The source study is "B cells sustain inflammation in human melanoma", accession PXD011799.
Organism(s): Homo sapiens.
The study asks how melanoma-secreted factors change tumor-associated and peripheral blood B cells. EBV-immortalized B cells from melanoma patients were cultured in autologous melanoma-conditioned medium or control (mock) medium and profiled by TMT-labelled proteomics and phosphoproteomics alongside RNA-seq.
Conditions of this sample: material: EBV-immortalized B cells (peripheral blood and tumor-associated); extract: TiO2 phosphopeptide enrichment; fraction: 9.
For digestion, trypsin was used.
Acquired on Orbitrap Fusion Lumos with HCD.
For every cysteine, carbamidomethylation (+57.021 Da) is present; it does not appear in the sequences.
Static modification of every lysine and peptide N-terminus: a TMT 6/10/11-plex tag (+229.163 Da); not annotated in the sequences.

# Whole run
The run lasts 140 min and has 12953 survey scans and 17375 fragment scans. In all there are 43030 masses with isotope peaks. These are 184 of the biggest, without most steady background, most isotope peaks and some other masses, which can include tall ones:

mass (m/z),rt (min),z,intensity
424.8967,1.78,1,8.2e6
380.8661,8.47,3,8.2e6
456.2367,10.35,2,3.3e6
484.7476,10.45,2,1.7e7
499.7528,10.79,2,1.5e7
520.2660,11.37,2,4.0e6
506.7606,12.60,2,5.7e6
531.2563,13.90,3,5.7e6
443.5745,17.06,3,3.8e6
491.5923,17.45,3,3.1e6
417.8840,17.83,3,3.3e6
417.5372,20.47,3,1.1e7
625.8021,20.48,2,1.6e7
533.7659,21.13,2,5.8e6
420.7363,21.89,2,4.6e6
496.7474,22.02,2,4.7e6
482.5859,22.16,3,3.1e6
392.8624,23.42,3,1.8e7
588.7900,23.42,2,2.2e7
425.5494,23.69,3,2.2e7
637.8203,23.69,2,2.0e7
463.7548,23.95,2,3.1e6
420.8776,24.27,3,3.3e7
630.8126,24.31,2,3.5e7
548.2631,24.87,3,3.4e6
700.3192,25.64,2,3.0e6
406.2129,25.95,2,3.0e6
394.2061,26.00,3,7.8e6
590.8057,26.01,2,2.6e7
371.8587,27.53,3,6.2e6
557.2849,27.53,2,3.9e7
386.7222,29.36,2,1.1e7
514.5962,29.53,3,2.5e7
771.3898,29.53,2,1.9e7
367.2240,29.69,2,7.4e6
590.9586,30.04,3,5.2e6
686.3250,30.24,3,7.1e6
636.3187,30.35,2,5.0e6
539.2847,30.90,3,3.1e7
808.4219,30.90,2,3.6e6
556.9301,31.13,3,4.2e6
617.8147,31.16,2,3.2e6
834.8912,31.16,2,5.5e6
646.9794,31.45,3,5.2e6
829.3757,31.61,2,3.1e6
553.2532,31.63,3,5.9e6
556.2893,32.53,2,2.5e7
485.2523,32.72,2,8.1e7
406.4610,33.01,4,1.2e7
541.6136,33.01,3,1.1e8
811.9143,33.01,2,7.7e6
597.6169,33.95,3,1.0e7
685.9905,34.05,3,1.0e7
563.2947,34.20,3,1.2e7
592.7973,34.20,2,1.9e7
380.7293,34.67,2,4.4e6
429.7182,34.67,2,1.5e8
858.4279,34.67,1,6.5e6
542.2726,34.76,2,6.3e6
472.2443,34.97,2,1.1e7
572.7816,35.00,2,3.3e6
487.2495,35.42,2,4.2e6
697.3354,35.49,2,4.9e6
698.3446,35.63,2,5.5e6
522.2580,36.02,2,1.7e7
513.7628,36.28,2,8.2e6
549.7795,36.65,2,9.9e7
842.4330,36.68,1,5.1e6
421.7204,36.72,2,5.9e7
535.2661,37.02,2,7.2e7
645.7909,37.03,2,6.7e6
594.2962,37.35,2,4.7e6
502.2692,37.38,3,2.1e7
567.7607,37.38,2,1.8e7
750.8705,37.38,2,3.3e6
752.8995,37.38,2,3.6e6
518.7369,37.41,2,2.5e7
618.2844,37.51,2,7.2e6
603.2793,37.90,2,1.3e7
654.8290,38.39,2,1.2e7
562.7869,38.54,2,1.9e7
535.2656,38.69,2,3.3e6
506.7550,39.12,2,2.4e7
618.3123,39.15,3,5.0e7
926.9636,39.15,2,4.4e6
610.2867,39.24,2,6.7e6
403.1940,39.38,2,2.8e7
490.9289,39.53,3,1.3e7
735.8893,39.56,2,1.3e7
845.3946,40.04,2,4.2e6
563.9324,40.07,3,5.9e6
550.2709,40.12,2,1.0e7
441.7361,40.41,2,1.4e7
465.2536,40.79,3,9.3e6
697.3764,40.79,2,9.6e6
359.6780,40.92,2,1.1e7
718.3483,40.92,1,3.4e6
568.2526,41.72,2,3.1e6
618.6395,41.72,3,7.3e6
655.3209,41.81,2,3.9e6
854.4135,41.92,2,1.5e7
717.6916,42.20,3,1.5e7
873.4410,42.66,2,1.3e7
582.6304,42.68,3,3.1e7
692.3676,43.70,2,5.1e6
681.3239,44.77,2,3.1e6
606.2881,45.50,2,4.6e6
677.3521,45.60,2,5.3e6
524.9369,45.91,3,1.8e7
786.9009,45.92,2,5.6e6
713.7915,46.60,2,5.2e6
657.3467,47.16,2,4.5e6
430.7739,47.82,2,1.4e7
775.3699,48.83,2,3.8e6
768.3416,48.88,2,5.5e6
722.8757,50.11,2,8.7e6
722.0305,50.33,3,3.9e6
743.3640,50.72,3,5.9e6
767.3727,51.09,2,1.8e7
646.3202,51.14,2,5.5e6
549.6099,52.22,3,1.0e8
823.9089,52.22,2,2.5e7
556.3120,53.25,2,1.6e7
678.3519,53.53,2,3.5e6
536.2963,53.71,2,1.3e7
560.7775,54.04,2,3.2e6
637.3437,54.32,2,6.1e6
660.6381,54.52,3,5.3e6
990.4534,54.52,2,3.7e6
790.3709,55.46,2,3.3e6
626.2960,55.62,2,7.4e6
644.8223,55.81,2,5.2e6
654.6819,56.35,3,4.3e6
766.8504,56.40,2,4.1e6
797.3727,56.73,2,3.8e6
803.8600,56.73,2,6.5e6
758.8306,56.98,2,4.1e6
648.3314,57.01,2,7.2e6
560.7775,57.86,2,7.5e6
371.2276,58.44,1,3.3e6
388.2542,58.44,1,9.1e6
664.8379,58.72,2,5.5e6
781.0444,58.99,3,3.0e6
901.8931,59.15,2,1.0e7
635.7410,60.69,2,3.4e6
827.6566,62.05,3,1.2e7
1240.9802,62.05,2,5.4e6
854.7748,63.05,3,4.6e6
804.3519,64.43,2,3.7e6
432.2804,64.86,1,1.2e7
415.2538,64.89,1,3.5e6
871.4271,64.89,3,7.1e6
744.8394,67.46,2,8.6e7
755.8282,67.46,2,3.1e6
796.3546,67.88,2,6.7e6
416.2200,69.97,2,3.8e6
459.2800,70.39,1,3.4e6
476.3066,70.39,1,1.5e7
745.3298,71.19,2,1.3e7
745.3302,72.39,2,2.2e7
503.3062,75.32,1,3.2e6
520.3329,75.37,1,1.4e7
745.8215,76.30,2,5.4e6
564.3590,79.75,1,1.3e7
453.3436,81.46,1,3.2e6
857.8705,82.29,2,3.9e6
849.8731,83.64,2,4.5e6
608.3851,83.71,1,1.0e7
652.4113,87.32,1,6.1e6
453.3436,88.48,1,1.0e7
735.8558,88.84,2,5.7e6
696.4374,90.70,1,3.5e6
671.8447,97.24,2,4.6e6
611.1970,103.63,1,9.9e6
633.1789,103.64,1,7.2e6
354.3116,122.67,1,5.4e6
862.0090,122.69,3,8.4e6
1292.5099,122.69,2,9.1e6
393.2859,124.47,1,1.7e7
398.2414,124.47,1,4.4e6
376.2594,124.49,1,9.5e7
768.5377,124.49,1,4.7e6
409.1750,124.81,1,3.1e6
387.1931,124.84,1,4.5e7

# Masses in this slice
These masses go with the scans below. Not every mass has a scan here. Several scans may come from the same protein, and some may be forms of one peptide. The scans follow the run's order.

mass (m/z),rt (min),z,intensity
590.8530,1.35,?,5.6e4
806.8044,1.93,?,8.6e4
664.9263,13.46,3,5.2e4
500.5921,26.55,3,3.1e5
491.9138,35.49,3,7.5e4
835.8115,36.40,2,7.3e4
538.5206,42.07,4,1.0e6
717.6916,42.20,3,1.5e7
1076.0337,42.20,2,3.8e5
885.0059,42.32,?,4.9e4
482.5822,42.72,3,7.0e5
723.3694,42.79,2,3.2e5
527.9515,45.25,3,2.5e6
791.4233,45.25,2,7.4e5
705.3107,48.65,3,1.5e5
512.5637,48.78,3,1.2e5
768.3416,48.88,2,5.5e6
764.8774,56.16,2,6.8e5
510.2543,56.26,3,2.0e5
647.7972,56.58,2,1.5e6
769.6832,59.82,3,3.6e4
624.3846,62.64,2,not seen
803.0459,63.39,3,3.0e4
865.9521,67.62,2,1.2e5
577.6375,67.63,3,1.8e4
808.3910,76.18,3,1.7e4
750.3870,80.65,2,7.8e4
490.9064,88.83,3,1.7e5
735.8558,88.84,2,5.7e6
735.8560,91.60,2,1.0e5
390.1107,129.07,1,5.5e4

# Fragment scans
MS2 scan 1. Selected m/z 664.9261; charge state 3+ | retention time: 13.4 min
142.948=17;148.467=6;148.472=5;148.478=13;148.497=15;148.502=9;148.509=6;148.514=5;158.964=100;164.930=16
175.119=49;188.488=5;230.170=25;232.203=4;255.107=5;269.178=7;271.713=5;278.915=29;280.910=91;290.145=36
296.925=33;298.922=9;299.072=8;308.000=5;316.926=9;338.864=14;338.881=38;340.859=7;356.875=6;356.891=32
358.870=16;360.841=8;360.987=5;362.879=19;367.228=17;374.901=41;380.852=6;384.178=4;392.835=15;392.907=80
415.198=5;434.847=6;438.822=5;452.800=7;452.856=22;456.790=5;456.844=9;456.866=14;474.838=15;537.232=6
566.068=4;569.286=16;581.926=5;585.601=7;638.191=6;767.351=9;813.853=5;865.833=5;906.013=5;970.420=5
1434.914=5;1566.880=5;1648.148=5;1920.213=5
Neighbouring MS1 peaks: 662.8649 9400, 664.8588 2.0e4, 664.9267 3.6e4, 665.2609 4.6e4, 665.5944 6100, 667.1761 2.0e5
Identified fragments: 175.12 -> y1 +R, 290.15 -> y2 +D, 367.23 -> b1 +H, 569.29 -> b3 +SD, 415.20 -> y6-NH3++, 767.35 -> b5-H3PO4, 384.18 -> b5-H3PO4++, 230.17 -> intact tag
Possible sequences:
1) HSDT[Phospho]DS[Phospho]DRREDDR (55%)

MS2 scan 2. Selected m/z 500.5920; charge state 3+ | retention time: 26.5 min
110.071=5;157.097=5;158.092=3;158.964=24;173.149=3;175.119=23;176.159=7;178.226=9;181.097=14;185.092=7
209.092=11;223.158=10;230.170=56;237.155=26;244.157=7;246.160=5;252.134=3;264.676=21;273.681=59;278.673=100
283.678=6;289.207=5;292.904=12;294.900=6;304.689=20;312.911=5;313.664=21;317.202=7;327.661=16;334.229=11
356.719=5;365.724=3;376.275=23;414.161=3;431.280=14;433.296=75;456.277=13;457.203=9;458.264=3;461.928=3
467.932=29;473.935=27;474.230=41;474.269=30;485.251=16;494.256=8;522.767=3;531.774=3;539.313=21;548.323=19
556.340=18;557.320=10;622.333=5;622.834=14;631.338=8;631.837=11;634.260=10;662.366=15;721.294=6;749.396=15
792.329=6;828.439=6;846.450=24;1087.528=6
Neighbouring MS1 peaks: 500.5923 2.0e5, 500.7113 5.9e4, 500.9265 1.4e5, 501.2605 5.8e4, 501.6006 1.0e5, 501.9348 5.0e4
Identified fragments: 376.28 -> y1 +K, 433.30 -> y2 +G, 548.32 -> y3 +D, 662.37 -> y4 +N, 749.40 -> y5 +S, 846.45 -> y6 +P, 317.20 -> b1 +S, 237.16 -> b2++ +R, 327.66 -> b3++ +T[Phospho], 828.44 -> y6-H2O, 456.28 -> b2-NH3, 556.34 -> b3-H3PO4, 278.67 -> b3-H3PO4++, 485.25 -> b7-H3PO4++, 289.21 -> a1, 467.93 -> parent-H3PO4+++, 157.10 -> int. PS-CO, 185.09 -> int. PS, 414.16 -> int. PSND, 230.17 -> intact tag
Possible sequences:
1) SRT[Phospho]PSNDGK (99%)

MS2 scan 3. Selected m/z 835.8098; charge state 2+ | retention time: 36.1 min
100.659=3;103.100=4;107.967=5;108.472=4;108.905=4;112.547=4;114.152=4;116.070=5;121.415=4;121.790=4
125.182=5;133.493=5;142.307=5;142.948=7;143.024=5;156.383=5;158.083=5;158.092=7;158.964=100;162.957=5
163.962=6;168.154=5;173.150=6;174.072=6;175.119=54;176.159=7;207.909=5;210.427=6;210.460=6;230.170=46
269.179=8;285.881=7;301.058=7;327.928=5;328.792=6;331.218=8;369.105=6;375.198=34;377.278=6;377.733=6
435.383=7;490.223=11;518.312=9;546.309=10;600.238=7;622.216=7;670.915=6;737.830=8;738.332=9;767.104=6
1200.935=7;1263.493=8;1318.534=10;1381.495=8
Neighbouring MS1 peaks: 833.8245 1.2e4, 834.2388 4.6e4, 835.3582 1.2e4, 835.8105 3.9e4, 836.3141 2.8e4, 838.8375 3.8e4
Identified fragments: 175.12 -> y1 +R, 375.20 -> y3 +AE, 490.22 -> y4 +D, 331.22 -> b1 +T, 546.31 -> b3 +SQ, 158.09 -> y1-NH3, 518.31 -> a3, 230.17 -> intact tag
Possible sequences:
1) TSQEGS[Phospho]S[Phospho]DDAER (70%)
2) TS[Phospho]QEGS[Phospho]SDDAER (10%)
3) TS[Phospho]QEGSS[Phospho]DDAER (10%)

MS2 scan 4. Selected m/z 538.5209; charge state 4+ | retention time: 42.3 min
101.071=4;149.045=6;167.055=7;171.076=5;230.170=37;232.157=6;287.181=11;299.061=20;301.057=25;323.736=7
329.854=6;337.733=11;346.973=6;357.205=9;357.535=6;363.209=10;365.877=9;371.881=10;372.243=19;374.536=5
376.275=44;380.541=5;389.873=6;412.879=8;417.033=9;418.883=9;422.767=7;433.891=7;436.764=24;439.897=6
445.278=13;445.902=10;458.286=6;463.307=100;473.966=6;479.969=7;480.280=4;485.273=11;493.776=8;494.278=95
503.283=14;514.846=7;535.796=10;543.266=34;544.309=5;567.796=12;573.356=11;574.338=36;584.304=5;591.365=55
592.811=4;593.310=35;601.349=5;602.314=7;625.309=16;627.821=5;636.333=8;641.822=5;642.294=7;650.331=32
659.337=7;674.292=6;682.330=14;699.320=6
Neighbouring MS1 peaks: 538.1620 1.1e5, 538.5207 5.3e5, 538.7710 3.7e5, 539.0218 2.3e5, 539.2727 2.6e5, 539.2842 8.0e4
Identified fragments: 376.28 -> y1 +K, 463.31 -> y2 +S, 232.16 -> y2++, 591.37 -> y3 +Q, 337.73 -> b2++ +SK, 543.27 -> b5++ +S[Phospho]ED, 674.29 -> b7++ +M[Oxidation]D, 573.36 -> y3-H2O, 574.34 -> y3-NH3, 287.18 -> y3-H2O++, 372.24 -> b3-H3PO4++, 436.76 -> b4-H3PO4++, 494.28 -> b5-H3PO4++, 567.80 -> b6-H3PO4++, 625.31 -> b7-H3PO4++, 682.33 -> b8-H3PO4++, 101.07 -> imm. Q, 230.17 -> intact tag
Possible sequences:
1) SKS[Phospho]EDM[Oxidation]DNVQSK (80%)
2) S[Phospho]KSEDM[Oxidation]DNVQSK (20%)

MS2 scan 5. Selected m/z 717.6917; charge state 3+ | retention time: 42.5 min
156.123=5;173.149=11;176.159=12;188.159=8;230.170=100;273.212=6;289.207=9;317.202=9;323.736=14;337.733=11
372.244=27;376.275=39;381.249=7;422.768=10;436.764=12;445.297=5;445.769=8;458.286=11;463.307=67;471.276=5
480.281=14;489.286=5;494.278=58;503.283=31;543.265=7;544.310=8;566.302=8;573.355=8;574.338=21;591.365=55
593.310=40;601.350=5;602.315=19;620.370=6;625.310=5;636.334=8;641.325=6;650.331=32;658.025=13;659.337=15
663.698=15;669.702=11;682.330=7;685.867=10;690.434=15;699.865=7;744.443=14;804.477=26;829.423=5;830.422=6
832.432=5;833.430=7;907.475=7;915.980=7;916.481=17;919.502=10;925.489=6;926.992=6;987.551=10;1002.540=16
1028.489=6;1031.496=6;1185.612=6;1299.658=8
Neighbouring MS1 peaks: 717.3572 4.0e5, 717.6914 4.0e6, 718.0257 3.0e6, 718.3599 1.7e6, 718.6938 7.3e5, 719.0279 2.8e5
Identified fragments: 376.28 -> y1 +K, 463.31 -> y2 +S, 591.37 -> y3 +Q, 690.43 -> y4 +V, 804.48 -> y5 +N, 919.50 -> y6 +D, 317.20 -> b1 +S, 337.73 -> b2++ +K, 543.27 -> b5++ +S[Phospho]ED, 445.30 -> y2-H2O, 573.36 -> y3-H2O, 574.34 -> y3-NH3, 1002.54 -> y7-CH4SO, 372.24 -> b3-H3PO4++, 436.76 -> b4-H3PO4++, 987.55 -> b5-H3PO4, 494.28 -> b5-H3PO4++, 625.31 -> b7-H3PO4++, 682.33 -> b8-H3PO4++, 289.21 -> a1, 230.17 -> intact tag
Possible sequences:
1) SKS[Phospho]EDM[Oxidation]DNVQSK (98%)

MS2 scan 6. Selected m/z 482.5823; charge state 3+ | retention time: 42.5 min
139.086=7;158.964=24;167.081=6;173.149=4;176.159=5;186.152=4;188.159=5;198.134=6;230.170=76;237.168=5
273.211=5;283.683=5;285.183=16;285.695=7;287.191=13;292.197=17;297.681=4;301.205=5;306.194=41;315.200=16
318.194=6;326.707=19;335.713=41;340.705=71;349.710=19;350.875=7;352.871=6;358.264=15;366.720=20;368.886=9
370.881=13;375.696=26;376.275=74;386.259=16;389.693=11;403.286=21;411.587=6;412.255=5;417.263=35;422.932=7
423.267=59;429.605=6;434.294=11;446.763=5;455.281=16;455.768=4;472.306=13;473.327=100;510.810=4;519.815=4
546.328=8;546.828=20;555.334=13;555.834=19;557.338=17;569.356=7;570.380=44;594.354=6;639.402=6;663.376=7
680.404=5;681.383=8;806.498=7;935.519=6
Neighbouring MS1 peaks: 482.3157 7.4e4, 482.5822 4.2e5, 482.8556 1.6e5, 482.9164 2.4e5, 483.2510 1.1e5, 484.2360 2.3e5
Identified fragments: 376.28 -> y1 +K, 473.33 -> y2 +P, 237.17 -> y2++, 570.38 -> y3 +P, 285.70 -> y3++, 287.19 -> b1 +G, 386.26 -> b2 +V, 639.40 -> y4-H3PO4, 455.28 -> b3-H3PO4, 306.19 -> b4-H3PO4++, 389.69 -> b5-H3PO4++, 358.26 -> a2, 230.17 -> intact tag
Possible sequences:
1) GVS[Phospho]RS[Phospho]PPK (99%)

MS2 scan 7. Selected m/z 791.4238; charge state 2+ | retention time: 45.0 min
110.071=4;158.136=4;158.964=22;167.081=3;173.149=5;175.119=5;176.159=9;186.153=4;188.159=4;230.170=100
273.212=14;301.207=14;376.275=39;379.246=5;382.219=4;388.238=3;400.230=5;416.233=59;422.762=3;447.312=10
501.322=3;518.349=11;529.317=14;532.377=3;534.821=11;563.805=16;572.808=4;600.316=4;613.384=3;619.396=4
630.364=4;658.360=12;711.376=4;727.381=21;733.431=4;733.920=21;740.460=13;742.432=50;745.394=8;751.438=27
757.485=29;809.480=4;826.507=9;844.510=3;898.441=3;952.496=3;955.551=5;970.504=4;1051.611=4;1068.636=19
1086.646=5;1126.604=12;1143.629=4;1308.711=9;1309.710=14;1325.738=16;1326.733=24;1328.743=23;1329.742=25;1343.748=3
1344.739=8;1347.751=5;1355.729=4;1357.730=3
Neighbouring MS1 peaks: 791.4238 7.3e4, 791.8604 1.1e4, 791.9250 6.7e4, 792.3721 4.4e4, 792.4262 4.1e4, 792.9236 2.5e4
Identified fragments: 376.28 -> y1 +K, 532.38 -> y2 +R, 757.49 -> y4 +PQ, 379.25 -> y4++, 301.21 -> b1 +A, 416.23 -> b2 +D, 529.32 -> b3 +L, 658.36 -> b4 +E, 740.46 -> y4-NH3, 826.51 -> y5-H3PO4, 955.55 -> y6-H3PO4, 1068.64 -> y7-H3PO4, 534.82 -> y7-H3PO4++, 727.38 -> b5-H3PO4, 952.50 -> b7-H3PO4, 273.21 -> a1, 388.24 -> a2, 501.32 -> a3, 630.36 -> a4, 742.43 -> parent-H3PO4++, 382.22 -> int. PQR, 230.17 -> intact tag
Possible sequences:
1) ADLES[Phospho]PQRK (99%)

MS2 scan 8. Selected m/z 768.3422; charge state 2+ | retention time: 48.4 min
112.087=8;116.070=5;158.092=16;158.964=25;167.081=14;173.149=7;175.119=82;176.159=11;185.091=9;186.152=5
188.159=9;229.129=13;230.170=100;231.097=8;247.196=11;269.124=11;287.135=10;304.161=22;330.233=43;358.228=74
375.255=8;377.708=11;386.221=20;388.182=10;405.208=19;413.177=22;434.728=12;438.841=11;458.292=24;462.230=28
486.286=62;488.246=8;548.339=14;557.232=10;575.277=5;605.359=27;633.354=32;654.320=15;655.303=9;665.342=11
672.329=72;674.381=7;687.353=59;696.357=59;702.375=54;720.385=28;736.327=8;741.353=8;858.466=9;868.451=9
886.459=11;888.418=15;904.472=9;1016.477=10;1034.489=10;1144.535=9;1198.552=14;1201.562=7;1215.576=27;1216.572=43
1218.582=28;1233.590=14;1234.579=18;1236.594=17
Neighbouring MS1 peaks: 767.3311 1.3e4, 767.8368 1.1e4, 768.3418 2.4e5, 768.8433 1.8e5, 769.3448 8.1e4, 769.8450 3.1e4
Identified fragments: 175.12 -> y1 +R, 304.16 -> y2 +E, 405.21 -> y3 +T, 736.33 -> y6 +PSM[Oxidation], 358.23 -> b1 +Q, 486.29 -> b2 +Q, 633.35 -> b3 +F, 158.09 -> y1-NH3, 287.14 -> y2-NH3, 388.18 -> y3-NH3, 488.25 -> y4-CH4SO, 575.28 -> y5-CH4SO, 672.33 -> y6-CH4SO, 702.38 -> b4-H3PO4, 886.46 -> b6-H3PO4, 330.23 -> a1, 458.29 -> a2, 605.36 -> a3, 112.09 -> imm. R-NH3, 230.17 -> intact tag
Possible sequences:
1) QQFS[Phospho]PSM[Oxidation]TER (85%)
2) QQFSPS[Phospho]M[Oxidation]TER (15%)

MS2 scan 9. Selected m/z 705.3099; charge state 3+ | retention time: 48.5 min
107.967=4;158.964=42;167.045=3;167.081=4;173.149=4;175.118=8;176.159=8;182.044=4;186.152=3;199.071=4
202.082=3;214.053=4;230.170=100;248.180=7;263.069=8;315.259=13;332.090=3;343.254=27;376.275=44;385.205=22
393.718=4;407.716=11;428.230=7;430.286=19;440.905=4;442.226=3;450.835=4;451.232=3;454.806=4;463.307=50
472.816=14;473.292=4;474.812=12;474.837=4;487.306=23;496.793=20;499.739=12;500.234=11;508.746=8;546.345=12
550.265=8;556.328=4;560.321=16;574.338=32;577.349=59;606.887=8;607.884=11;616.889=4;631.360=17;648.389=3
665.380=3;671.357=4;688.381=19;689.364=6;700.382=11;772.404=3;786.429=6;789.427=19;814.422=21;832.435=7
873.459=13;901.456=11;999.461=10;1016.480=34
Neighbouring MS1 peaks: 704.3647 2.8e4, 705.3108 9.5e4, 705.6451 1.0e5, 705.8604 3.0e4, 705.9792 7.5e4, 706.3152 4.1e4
Identified fragments: 376.28 -> y1 +K, 463.31 -> y2 +S, 577.35 -> y3 +N, 343.25 -> b1 +I, 430.29 -> b2 +S, 487.31 -> b3 +G, 574.34 -> b4 +S, 631.36 -> b5 +G, 560.32 -> y3-NH3, 688.38 -> y4-H2O, 689.36 -> y4-NH3, 789.43 -> y5-CH4SO, 556.33 -> b4-H2O, 700.38 -> b6-H3PO4, 814.42 -> b7-H3PO4, 901.46 -> b8-H3PO4, 1016.48 -> b9-H3PO4, 315.26 -> a1, 546.35 -> a4, 202.08 -> int. NS, 263.07 -> int. DM[Oxidation], 230.17 -> intact tag
Possible sequences:
1) ISGSGS[Phospho]NSDM[Oxidation]M[Oxidation]ENSK (65%)
2) ISGSGSNS[Phospho]DM[Oxidation]M[Oxidation]ENSK (30%)

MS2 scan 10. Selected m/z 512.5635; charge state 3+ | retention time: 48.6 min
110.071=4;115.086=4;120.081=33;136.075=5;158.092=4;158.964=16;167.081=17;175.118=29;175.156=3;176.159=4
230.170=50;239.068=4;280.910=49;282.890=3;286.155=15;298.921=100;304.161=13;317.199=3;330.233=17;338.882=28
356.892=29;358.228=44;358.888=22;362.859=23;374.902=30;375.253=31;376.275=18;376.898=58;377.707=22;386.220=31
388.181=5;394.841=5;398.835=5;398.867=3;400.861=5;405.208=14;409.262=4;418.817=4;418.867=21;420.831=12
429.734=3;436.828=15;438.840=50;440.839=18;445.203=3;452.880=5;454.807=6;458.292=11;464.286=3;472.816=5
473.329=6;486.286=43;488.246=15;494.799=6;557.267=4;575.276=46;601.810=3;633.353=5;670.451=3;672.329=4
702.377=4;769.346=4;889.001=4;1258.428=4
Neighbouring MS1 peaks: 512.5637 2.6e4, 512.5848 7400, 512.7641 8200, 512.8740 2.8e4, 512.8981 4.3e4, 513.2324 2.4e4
Same neutral mass as scan 8, in a different charge state and at about the same time. Recurring here: scan 8's b1, b2, b3, y1, y2 and y3.
Identified fragments: 175.12 -> y1 +R, 304.16 -> y2 +E, 405.21 -> y3 +T, 358.23 -> b1 +Q, 486.29 -> b2 +Q, 633.35 -> b3 +F, 158.09 -> y1-NH3, 388.18 -> y3-NH3, 488.25 -> y4-CH4SO, 575.28 -> y5-CH4SO, 672.33 -> y6-CH4SO, 702.38 -> b4-H3PO4, 330.23 -> a1, 458.29 -> a2, 120.08 -> imm. F, 230.17 -> intact tag
Possible sequences:
1) QQFS[Phospho]PSM[Oxidation]TER (90%)
2) QQFSPS[Phospho]M[Oxidation]TER (10%)

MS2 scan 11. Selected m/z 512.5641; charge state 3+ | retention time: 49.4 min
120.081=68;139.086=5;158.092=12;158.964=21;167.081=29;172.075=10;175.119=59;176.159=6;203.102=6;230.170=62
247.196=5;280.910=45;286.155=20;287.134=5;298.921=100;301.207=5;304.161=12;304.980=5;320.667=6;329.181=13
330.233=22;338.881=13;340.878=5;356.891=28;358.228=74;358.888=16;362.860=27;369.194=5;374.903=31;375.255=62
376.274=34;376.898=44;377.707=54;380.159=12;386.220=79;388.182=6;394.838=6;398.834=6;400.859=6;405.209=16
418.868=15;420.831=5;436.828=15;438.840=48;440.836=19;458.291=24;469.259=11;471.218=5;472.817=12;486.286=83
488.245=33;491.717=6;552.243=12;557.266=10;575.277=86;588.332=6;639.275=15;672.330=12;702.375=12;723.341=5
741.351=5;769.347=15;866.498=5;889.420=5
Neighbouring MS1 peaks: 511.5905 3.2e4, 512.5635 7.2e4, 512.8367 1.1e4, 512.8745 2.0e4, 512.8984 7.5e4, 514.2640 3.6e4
Same neutral mass as scan 8, at another charge. Shared peaks include that scan's b1, b2, y1, y2 and y3.
Identified fragments: 175.12 -> y1 +R, 304.16 -> y2 +E, 405.21 -> y3 +T, 552.24 -> y4 +M[Oxidation], 639.28 -> y5 +S, 358.23 -> b1 +Q, 486.29 -> b2 +Q, 158.09 -> y1-NH3, 287.13 -> y2-NH3, 388.18 -> y3-NH3, 488.25 -> y4-CH4SO, 575.28 -> y5-CH4SO, 672.33 -> y6-CH4SO, 469.26 -> b2-NH3, 702.38 -> b4-H3PO4, 330.23 -> a1, 458.29 -> a2, 120.08 -> imm. F, 230.17 -> intact tag
Possible sequences:
1) QQFS[Phospho]PSM[Oxidation]TER (99%)

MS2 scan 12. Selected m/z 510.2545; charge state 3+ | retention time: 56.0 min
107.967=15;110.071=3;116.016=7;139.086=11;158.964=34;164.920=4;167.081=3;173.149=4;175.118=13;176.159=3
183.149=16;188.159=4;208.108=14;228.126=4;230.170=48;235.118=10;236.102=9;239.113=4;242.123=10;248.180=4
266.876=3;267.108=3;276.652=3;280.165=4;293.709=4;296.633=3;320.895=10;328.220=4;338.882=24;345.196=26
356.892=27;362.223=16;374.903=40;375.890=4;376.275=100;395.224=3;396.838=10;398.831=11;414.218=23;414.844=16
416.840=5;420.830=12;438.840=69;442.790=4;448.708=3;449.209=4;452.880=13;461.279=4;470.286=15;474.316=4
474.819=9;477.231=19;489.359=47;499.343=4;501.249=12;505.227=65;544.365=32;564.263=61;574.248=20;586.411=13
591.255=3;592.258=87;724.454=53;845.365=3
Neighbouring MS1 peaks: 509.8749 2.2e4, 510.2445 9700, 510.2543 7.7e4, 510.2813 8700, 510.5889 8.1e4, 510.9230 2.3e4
Identified fragments: 376.28 -> y1 +K, 489.36 -> y2 +L, 586.41 -> y3 +P, 293.71 -> y3++, 345.20 -> b1 +D, 505.23 -> b2 +C, 592.26 -> b3 +S, 328.22 -> y4-H3PO4++, 574.25 -> b3-H2O, 845.37 -> b6-H3PO4, 477.23 -> a2, 564.26 -> a3, 230.17 -> intact tag
Possible sequences:
1) DCSPSS[Phospho]PLK (95%)

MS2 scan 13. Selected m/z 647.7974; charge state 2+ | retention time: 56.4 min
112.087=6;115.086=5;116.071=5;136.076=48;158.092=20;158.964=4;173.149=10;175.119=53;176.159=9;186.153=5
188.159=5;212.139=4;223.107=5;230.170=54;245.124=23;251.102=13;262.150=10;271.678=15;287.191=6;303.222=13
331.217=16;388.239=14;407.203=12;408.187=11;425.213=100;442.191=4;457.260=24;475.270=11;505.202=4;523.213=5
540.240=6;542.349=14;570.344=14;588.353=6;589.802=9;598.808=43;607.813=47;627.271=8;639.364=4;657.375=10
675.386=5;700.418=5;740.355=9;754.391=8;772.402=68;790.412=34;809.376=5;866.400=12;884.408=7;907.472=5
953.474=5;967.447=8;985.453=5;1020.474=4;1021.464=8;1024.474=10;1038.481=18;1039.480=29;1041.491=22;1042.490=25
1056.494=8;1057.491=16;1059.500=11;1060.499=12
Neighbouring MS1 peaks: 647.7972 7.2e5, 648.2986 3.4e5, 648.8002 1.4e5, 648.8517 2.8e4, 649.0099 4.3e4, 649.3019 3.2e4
Identified fragments: 175.12 -> y1 +R, 262.15 -> y2 +S, 425.21 -> y3 +Y, 540.24 -> y4 +D, 627.27 -> y5 +S, 740.36 -> y6 +L, 331.22 -> b1 +T, 388.24 -> b2 +G, 158.09 -> y1-NH3, 245.12 -> y2-NH3, 407.20 -> y3-H2O, 408.19 -> y3-NH3, 523.21 -> y4-NH3, 809.38 -> y7-H3PO4, 866.40 -> y8-H3PO4, 457.26 -> b3-H3PO4, 570.34 -> b4-H3PO4, 657.38 -> b5-H3PO4, 772.40 -> b6-H3PO4, 303.22 -> a1, 598.81 -> parent-H3PO4++, 223.11 -> int. YS-CO, 251.10 -> int. YS, 112.09 -> imm. R-NH3, 136.08 -> imm. Y, 230.17 -> intact tag
Possible sequences:
1) TGS[Phospho]LSDYSR (90%)
2) TGSLS[Phospho]DYSR (10%)

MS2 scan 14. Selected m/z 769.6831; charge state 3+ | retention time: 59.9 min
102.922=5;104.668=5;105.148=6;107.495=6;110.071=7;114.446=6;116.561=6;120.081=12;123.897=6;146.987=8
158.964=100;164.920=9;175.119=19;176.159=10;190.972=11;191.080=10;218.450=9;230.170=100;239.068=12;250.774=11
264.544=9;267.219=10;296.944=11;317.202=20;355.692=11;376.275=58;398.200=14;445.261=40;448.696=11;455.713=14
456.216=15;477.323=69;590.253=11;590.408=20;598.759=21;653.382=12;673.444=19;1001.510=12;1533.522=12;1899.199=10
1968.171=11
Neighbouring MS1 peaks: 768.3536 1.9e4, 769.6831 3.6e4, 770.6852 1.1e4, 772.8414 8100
Identified fragments: 376.28 -> y1 +K, 477.32 -> y2 +T, 590.41 -> y3 +I, 317.20 -> b1 +S, 445.26 -> b2 +Q, 673.44 -> y4-CH4SO, 398.20 -> b6-H3PO4++, 455.71 -> b7-H3PO4++, 598.76 -> b10-H3PO4++, 110.07 -> imm. H, 120.08 -> imm. F, 230.17 -> intact tag, 456.22 -> b7-H3PO4++ 13C
Possible sequences:
1) SQHS[Phospho]SGN[Deamidated]GNDFEM[Oxidation]ITK (85%)

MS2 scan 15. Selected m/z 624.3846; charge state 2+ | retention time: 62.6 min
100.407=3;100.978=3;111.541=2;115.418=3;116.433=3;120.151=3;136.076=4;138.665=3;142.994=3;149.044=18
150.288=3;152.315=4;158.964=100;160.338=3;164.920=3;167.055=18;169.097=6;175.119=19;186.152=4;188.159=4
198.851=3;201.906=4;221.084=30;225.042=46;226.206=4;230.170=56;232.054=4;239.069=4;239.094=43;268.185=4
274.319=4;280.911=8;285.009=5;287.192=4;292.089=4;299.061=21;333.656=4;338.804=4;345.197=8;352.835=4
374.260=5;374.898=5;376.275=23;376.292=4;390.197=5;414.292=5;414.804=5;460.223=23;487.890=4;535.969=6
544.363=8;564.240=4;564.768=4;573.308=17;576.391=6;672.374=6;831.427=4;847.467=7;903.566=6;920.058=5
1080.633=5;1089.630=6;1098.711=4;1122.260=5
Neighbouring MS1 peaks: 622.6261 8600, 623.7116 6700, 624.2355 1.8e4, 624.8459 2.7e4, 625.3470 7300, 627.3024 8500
Identified fragments: 376.28 -> y1 +K, 576.39 -> y3 +TV, 903.57 -> y6 +DLV, 345.20 -> b1 +D, 460.22 -> b2 +D, 573.31 -> b3 +L, 672.37 -> b4 +V, 230.17 -> intact tag
Possible sequences:
1) DDLVTVK (25%)

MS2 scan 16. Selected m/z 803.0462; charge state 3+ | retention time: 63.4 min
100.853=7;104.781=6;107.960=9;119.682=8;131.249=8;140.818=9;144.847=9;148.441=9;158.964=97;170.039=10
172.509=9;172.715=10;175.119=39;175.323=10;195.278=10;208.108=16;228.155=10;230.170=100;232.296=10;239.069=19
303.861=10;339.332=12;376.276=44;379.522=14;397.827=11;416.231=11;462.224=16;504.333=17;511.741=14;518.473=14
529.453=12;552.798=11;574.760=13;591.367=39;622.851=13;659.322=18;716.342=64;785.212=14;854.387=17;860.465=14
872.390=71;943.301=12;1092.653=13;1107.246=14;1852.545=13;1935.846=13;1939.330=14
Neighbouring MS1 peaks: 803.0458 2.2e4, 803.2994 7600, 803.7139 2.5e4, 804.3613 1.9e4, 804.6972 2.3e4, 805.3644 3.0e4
Identified fragments: no ion series assigned
Possible sequences: unassigned

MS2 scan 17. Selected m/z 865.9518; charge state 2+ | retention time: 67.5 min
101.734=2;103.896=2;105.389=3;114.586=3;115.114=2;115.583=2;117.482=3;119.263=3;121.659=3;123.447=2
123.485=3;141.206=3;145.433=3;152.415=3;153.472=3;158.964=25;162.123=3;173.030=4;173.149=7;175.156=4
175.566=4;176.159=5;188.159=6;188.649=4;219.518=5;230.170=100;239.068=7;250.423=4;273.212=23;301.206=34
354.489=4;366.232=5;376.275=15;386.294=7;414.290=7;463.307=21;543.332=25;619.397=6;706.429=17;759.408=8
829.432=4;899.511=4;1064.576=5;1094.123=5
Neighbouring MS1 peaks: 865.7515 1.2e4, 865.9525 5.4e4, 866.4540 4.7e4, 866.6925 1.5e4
Identified fragments: 376.28 -> y1 +K, 463.31 -> y2 +S, 619.40 -> y4 +GV, 706.43 -> y5 +S, 301.21 -> b1 +A, 414.29 -> b2 +L, 543.33 -> b3 +E, 759.41 -> b5 +TD, 273.21 -> a1, 386.29 -> a2, 230.17 -> intact tag
Possible sequences:
1) ALETDS[Phospho]VSGVSK (95%)

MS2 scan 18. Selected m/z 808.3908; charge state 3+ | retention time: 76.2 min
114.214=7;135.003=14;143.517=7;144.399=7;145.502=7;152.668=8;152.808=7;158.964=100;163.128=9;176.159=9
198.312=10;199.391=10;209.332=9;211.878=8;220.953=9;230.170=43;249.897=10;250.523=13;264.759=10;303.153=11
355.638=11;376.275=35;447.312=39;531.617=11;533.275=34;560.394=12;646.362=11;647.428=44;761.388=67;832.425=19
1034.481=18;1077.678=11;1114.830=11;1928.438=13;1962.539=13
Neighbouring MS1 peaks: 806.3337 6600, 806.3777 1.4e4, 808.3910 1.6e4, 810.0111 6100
Identified fragments: 376.28 -> y1 +K, 447.31 -> y2 +A, 560.39 -> y3 +L, 647.43 -> y4 +S, 533.28 -> b3 +SSE, 646.36 -> b4 +L, 761.39 -> b5 +D, 832.43 -> b6 +A, 1034.48 -> b8 +SD, 230.17 -> intact tag
Possible sequences:
1) SSELDASDSSSS[Phospho]SNLSLAK (20%)
2) SSELDASDSSSSS[Phospho]NLSLAK (20%)
3) SSELDASDSSS[Phospho]SSNLSLAK (20%)
4) SSELDASDSS[Phospho]SSSNLSLAK (20%)

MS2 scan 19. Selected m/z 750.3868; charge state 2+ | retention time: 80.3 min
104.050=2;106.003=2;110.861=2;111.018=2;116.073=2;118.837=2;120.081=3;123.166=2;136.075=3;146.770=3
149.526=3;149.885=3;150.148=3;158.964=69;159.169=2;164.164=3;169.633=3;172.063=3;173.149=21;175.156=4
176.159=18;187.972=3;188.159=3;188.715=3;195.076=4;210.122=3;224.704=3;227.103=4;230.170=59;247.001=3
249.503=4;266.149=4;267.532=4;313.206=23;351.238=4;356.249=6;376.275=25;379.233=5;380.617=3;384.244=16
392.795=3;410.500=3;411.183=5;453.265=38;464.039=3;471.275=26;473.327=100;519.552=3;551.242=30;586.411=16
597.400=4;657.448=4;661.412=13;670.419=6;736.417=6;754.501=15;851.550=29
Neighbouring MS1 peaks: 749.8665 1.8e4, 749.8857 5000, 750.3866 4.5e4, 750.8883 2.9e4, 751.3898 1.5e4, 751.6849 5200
Identified fragments: 376.28 -> y1 +K, 473.33 -> y2 +P, 586.41 -> y3 +L, 657.45 -> y4 +A, 754.50 -> y5 +P, 851.55 -> y6 +P, 411.18 -> b1 +T[Phospho], 384.24 -> b2-H3PO4, 551.24 -> b3-H3PO4, 266.15 -> int. PPA, 379.23 -> int. PPAL, 230.17 -> intact tag
Possible sequences:
1) T[Phospho]AS[Phospho]PPALPK (99%)

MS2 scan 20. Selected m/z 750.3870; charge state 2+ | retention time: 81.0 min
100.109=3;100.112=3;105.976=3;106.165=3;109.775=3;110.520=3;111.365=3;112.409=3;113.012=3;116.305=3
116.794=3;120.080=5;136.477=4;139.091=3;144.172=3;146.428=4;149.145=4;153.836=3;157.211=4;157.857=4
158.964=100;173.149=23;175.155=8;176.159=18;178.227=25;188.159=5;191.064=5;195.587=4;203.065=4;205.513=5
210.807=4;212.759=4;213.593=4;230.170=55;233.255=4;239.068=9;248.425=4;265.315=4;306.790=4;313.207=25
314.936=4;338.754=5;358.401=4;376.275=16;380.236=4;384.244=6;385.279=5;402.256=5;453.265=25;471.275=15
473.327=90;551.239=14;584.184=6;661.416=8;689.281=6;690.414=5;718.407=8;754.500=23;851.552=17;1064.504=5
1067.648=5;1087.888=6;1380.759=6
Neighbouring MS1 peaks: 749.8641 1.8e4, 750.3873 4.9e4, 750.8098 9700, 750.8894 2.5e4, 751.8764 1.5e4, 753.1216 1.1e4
The same precursor as scan 19. Shared peaks include scan 19's y1, y2, y5 and y6.
Identified fragments: 376.28 -> y1 +K, 473.33 -> y2 +P, 754.50 -> y5 +PAL, 851.55 -> y6 +P, 384.24 -> b2-H3PO4, 551.24 -> b3-H3PO4, 230.17 -> intact tag
Possible sequences:
1) T[Phospho]AS[Phospho]PPALPK (99%)

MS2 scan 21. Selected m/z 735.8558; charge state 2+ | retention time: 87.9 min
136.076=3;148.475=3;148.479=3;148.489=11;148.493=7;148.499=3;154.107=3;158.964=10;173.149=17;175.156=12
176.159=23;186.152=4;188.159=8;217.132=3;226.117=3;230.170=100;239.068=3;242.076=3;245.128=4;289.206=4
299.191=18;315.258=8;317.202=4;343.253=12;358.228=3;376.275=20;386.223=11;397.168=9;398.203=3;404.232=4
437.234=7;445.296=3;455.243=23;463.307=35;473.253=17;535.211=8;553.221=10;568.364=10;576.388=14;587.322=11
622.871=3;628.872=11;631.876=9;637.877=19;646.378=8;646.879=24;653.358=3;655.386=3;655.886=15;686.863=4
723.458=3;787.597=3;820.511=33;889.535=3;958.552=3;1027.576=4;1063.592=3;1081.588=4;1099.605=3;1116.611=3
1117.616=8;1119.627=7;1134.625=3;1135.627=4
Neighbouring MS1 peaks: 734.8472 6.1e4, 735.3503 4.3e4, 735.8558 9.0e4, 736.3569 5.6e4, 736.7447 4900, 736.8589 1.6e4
Identified fragments: 376.28 -> y1 +K, 463.31 -> y2 +S, 576.39 -> y3 +L, 723.46 -> y4 +F, 820.51 -> y5 +P, 397.17 -> b1 +S[Phospho], 445.30 -> y2-H2O, 889.54 -> y6-H3PO4, 386.22 -> b2-H3PO4, 553.22 -> b3-H3PO4, 686.86 -> parent-H3PO4++, 230.17 -> intact tag
Possible sequences:
1) S[Phospho]SS[Phospho]PFLSK (85%)
2) SS[Phospho]S[Phospho]PFLSK (15%)

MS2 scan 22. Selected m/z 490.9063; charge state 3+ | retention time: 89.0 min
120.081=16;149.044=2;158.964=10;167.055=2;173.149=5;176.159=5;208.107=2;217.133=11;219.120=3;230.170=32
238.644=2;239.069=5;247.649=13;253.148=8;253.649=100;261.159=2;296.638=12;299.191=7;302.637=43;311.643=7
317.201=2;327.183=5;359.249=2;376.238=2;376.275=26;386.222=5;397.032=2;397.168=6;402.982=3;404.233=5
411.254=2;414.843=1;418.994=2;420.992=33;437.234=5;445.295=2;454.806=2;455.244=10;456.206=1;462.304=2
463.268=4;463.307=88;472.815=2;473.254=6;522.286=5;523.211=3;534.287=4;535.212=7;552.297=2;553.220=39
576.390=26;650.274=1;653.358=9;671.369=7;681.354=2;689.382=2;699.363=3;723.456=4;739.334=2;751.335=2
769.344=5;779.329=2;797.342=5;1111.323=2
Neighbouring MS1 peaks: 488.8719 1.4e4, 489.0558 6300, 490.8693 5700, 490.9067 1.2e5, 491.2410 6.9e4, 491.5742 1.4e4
Same neutral mass as scan 21, at another charge. A modification may sit on another residue here, which would move the fragments between the two sites. Recurring here: scan 21's y1, y2, y3 and y4.
Identified fragments: 376.28 -> y1 +K, 463.31 -> y2 +S, 576.39 -> y3 +L, 723.46 -> y4 +F, 317.20 -> b1 +S, 359.25 -> y1-NH3, 445.30 -> y2-H2O, 386.22 -> b2-H3PO4, 553.22 -> b3-H3PO4, 650.27 -> b4-H3PO4, 797.34 -> b5-H3PO4, 456.21 -> a2, 120.08 -> imm. F, 230.17 -> intact tag
Possible sequences:
1) SS[Phospho]S[Phospho]PFLSK (50%)
2) S[Phospho]SS[Phospho]PFLSK (50%)

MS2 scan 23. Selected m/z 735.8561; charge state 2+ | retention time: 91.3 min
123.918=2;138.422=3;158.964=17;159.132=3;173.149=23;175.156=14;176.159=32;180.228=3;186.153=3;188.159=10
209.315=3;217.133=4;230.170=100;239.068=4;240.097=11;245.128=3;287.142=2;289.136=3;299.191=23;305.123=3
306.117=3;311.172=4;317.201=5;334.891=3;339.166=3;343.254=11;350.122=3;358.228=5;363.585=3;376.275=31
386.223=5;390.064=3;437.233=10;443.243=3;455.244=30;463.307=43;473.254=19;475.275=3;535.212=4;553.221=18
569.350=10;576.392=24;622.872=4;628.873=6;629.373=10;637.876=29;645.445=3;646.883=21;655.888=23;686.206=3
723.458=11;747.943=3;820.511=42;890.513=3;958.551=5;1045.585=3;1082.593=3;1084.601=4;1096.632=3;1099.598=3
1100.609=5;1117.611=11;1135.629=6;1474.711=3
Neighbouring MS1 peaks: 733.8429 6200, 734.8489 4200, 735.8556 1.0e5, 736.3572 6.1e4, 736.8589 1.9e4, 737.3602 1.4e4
The same precursor as scan 21, but 3 min later. A modification may sit on another residue here, which would move the fragments between the two sites. Shared peaks include that scan's y1, y2, y3, y4 and y5.
Identified fragments: 376.28 -> y1 +K, 463.31 -> y2 +S, 576.39 -> y3 +L, 723.46 -> y4 +F, 820.51 -> y5 +P, 317.20 -> b1 +S, 386.22 -> b2-H3PO4, 553.22 -> b3-H3PO4, 230.17 -> intact tag
Possible sequences:
1) SS[Phospho]S[Phospho]PFLSK (80%)
2) S[Phospho]SS[Phospho]PFLSK (20%)

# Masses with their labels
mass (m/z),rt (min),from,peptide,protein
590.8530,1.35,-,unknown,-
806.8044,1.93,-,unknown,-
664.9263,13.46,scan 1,HSDT[Phospho]DS[Phospho]DRREDDR (uncertain),"SEC62, if the peptide is right"
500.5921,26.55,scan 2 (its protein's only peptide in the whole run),SRT[Phospho]PSNDGK,MED1 (rests on one peptide)
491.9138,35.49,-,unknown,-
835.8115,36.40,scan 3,TSQEGS[Phospho]S[Phospho]DDAER (site uncertain),ATRX
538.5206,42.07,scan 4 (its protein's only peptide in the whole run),SKS[Phospho]EDM[Oxidation]DNVQSK (site uncertain),ATF7IP (rests on one peptide)
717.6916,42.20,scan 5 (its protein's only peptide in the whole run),SKS[Phospho]EDM[Oxidation]DNVQSK,ATF7IP (rests on one peptide)
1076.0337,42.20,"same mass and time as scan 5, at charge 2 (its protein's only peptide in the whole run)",SKS[Phospho]EDM[Oxidation]DNVQSK,ATF7IP (rests on one peptide)
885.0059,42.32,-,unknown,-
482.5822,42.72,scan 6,GVS[Phospho]RS[Phospho]PPK,SNIP1
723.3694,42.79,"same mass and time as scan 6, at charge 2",GVS[Phospho]RS[Phospho]PPK,SNIP1
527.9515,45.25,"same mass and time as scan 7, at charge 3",ADLES[Phospho]PQRK,KLF13
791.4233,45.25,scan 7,ADLES[Phospho]PQRK,KLF13
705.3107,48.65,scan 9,ISGSGS[Phospho]NSDM[Oxidation]M[Oxidation]ENSK (site uncertain),ATRX
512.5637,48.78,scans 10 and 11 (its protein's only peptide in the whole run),QQFS[Phospho]PSM[Oxidation]TER,DTX3L (rests on one peptide)
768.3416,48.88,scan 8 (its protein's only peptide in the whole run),QQFS[Phospho]PSM[Oxidation]TER (site uncertain),DTX3L (rests on one peptide)
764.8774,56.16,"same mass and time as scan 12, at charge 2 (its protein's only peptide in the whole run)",DCSPSS[Phospho]PLK,DMXL1 (rests on one peptide)
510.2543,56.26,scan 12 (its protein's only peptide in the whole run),DCSPSS[Phospho]PLK,DMXL1 (rests on one peptide)
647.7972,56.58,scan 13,TGS[Phospho]LSDYSR (site uncertain),KLF13
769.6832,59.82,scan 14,SQHS[Phospho]SGN[Deamidated]GNDFEM[Oxidation]ITK,SEC62
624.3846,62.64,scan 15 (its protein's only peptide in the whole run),DDLVTVK (only a guess),"DLST, if the peptide is right (rests on one peptide)"
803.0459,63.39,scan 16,unknown,-
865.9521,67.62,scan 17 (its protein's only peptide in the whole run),ALETDS[Phospho]VSGVSK,SUZ12 (rests on one peptide)
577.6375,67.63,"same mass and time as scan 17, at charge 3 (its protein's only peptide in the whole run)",ALETDS[Phospho]VSGVSK,SUZ12 (rests on one peptide)
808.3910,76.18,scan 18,SSELDASDSSSS[Phospho]SNLSLAK (only a guess),"MARK3, if the peptide is right"
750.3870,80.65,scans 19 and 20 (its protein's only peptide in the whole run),T[Phospho]AS[Phospho]PPALPK,PRDM2 (rests on one peptide)
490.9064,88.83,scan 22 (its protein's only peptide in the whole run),SS[Phospho]S[Phospho]PFLSK (site uncertain),CDK12 (rests on one peptide)
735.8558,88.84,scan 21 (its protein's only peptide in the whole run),S[Phospho]SS[Phospho]PFLSK (site uncertain),CDK12 (rests on one peptide)
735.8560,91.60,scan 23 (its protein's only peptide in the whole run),SS[Phospho]S[Phospho]PFLSK (site uncertain),CDK12 (rests on one peptide)
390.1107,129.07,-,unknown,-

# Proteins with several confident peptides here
- Scans 3 and 9: 2 peptides of Transcriptional regulator ATRX (ATRX, P46100). These scans cover residues 47-61 and 870-881 of its 2492 residues.
- Scans 7 and 13: 2 peptides of Krueppel-like factor 13 (KLF13, Q9Y2Y9). These scans cover residues 158-166 and 266-274 of its 288 residues.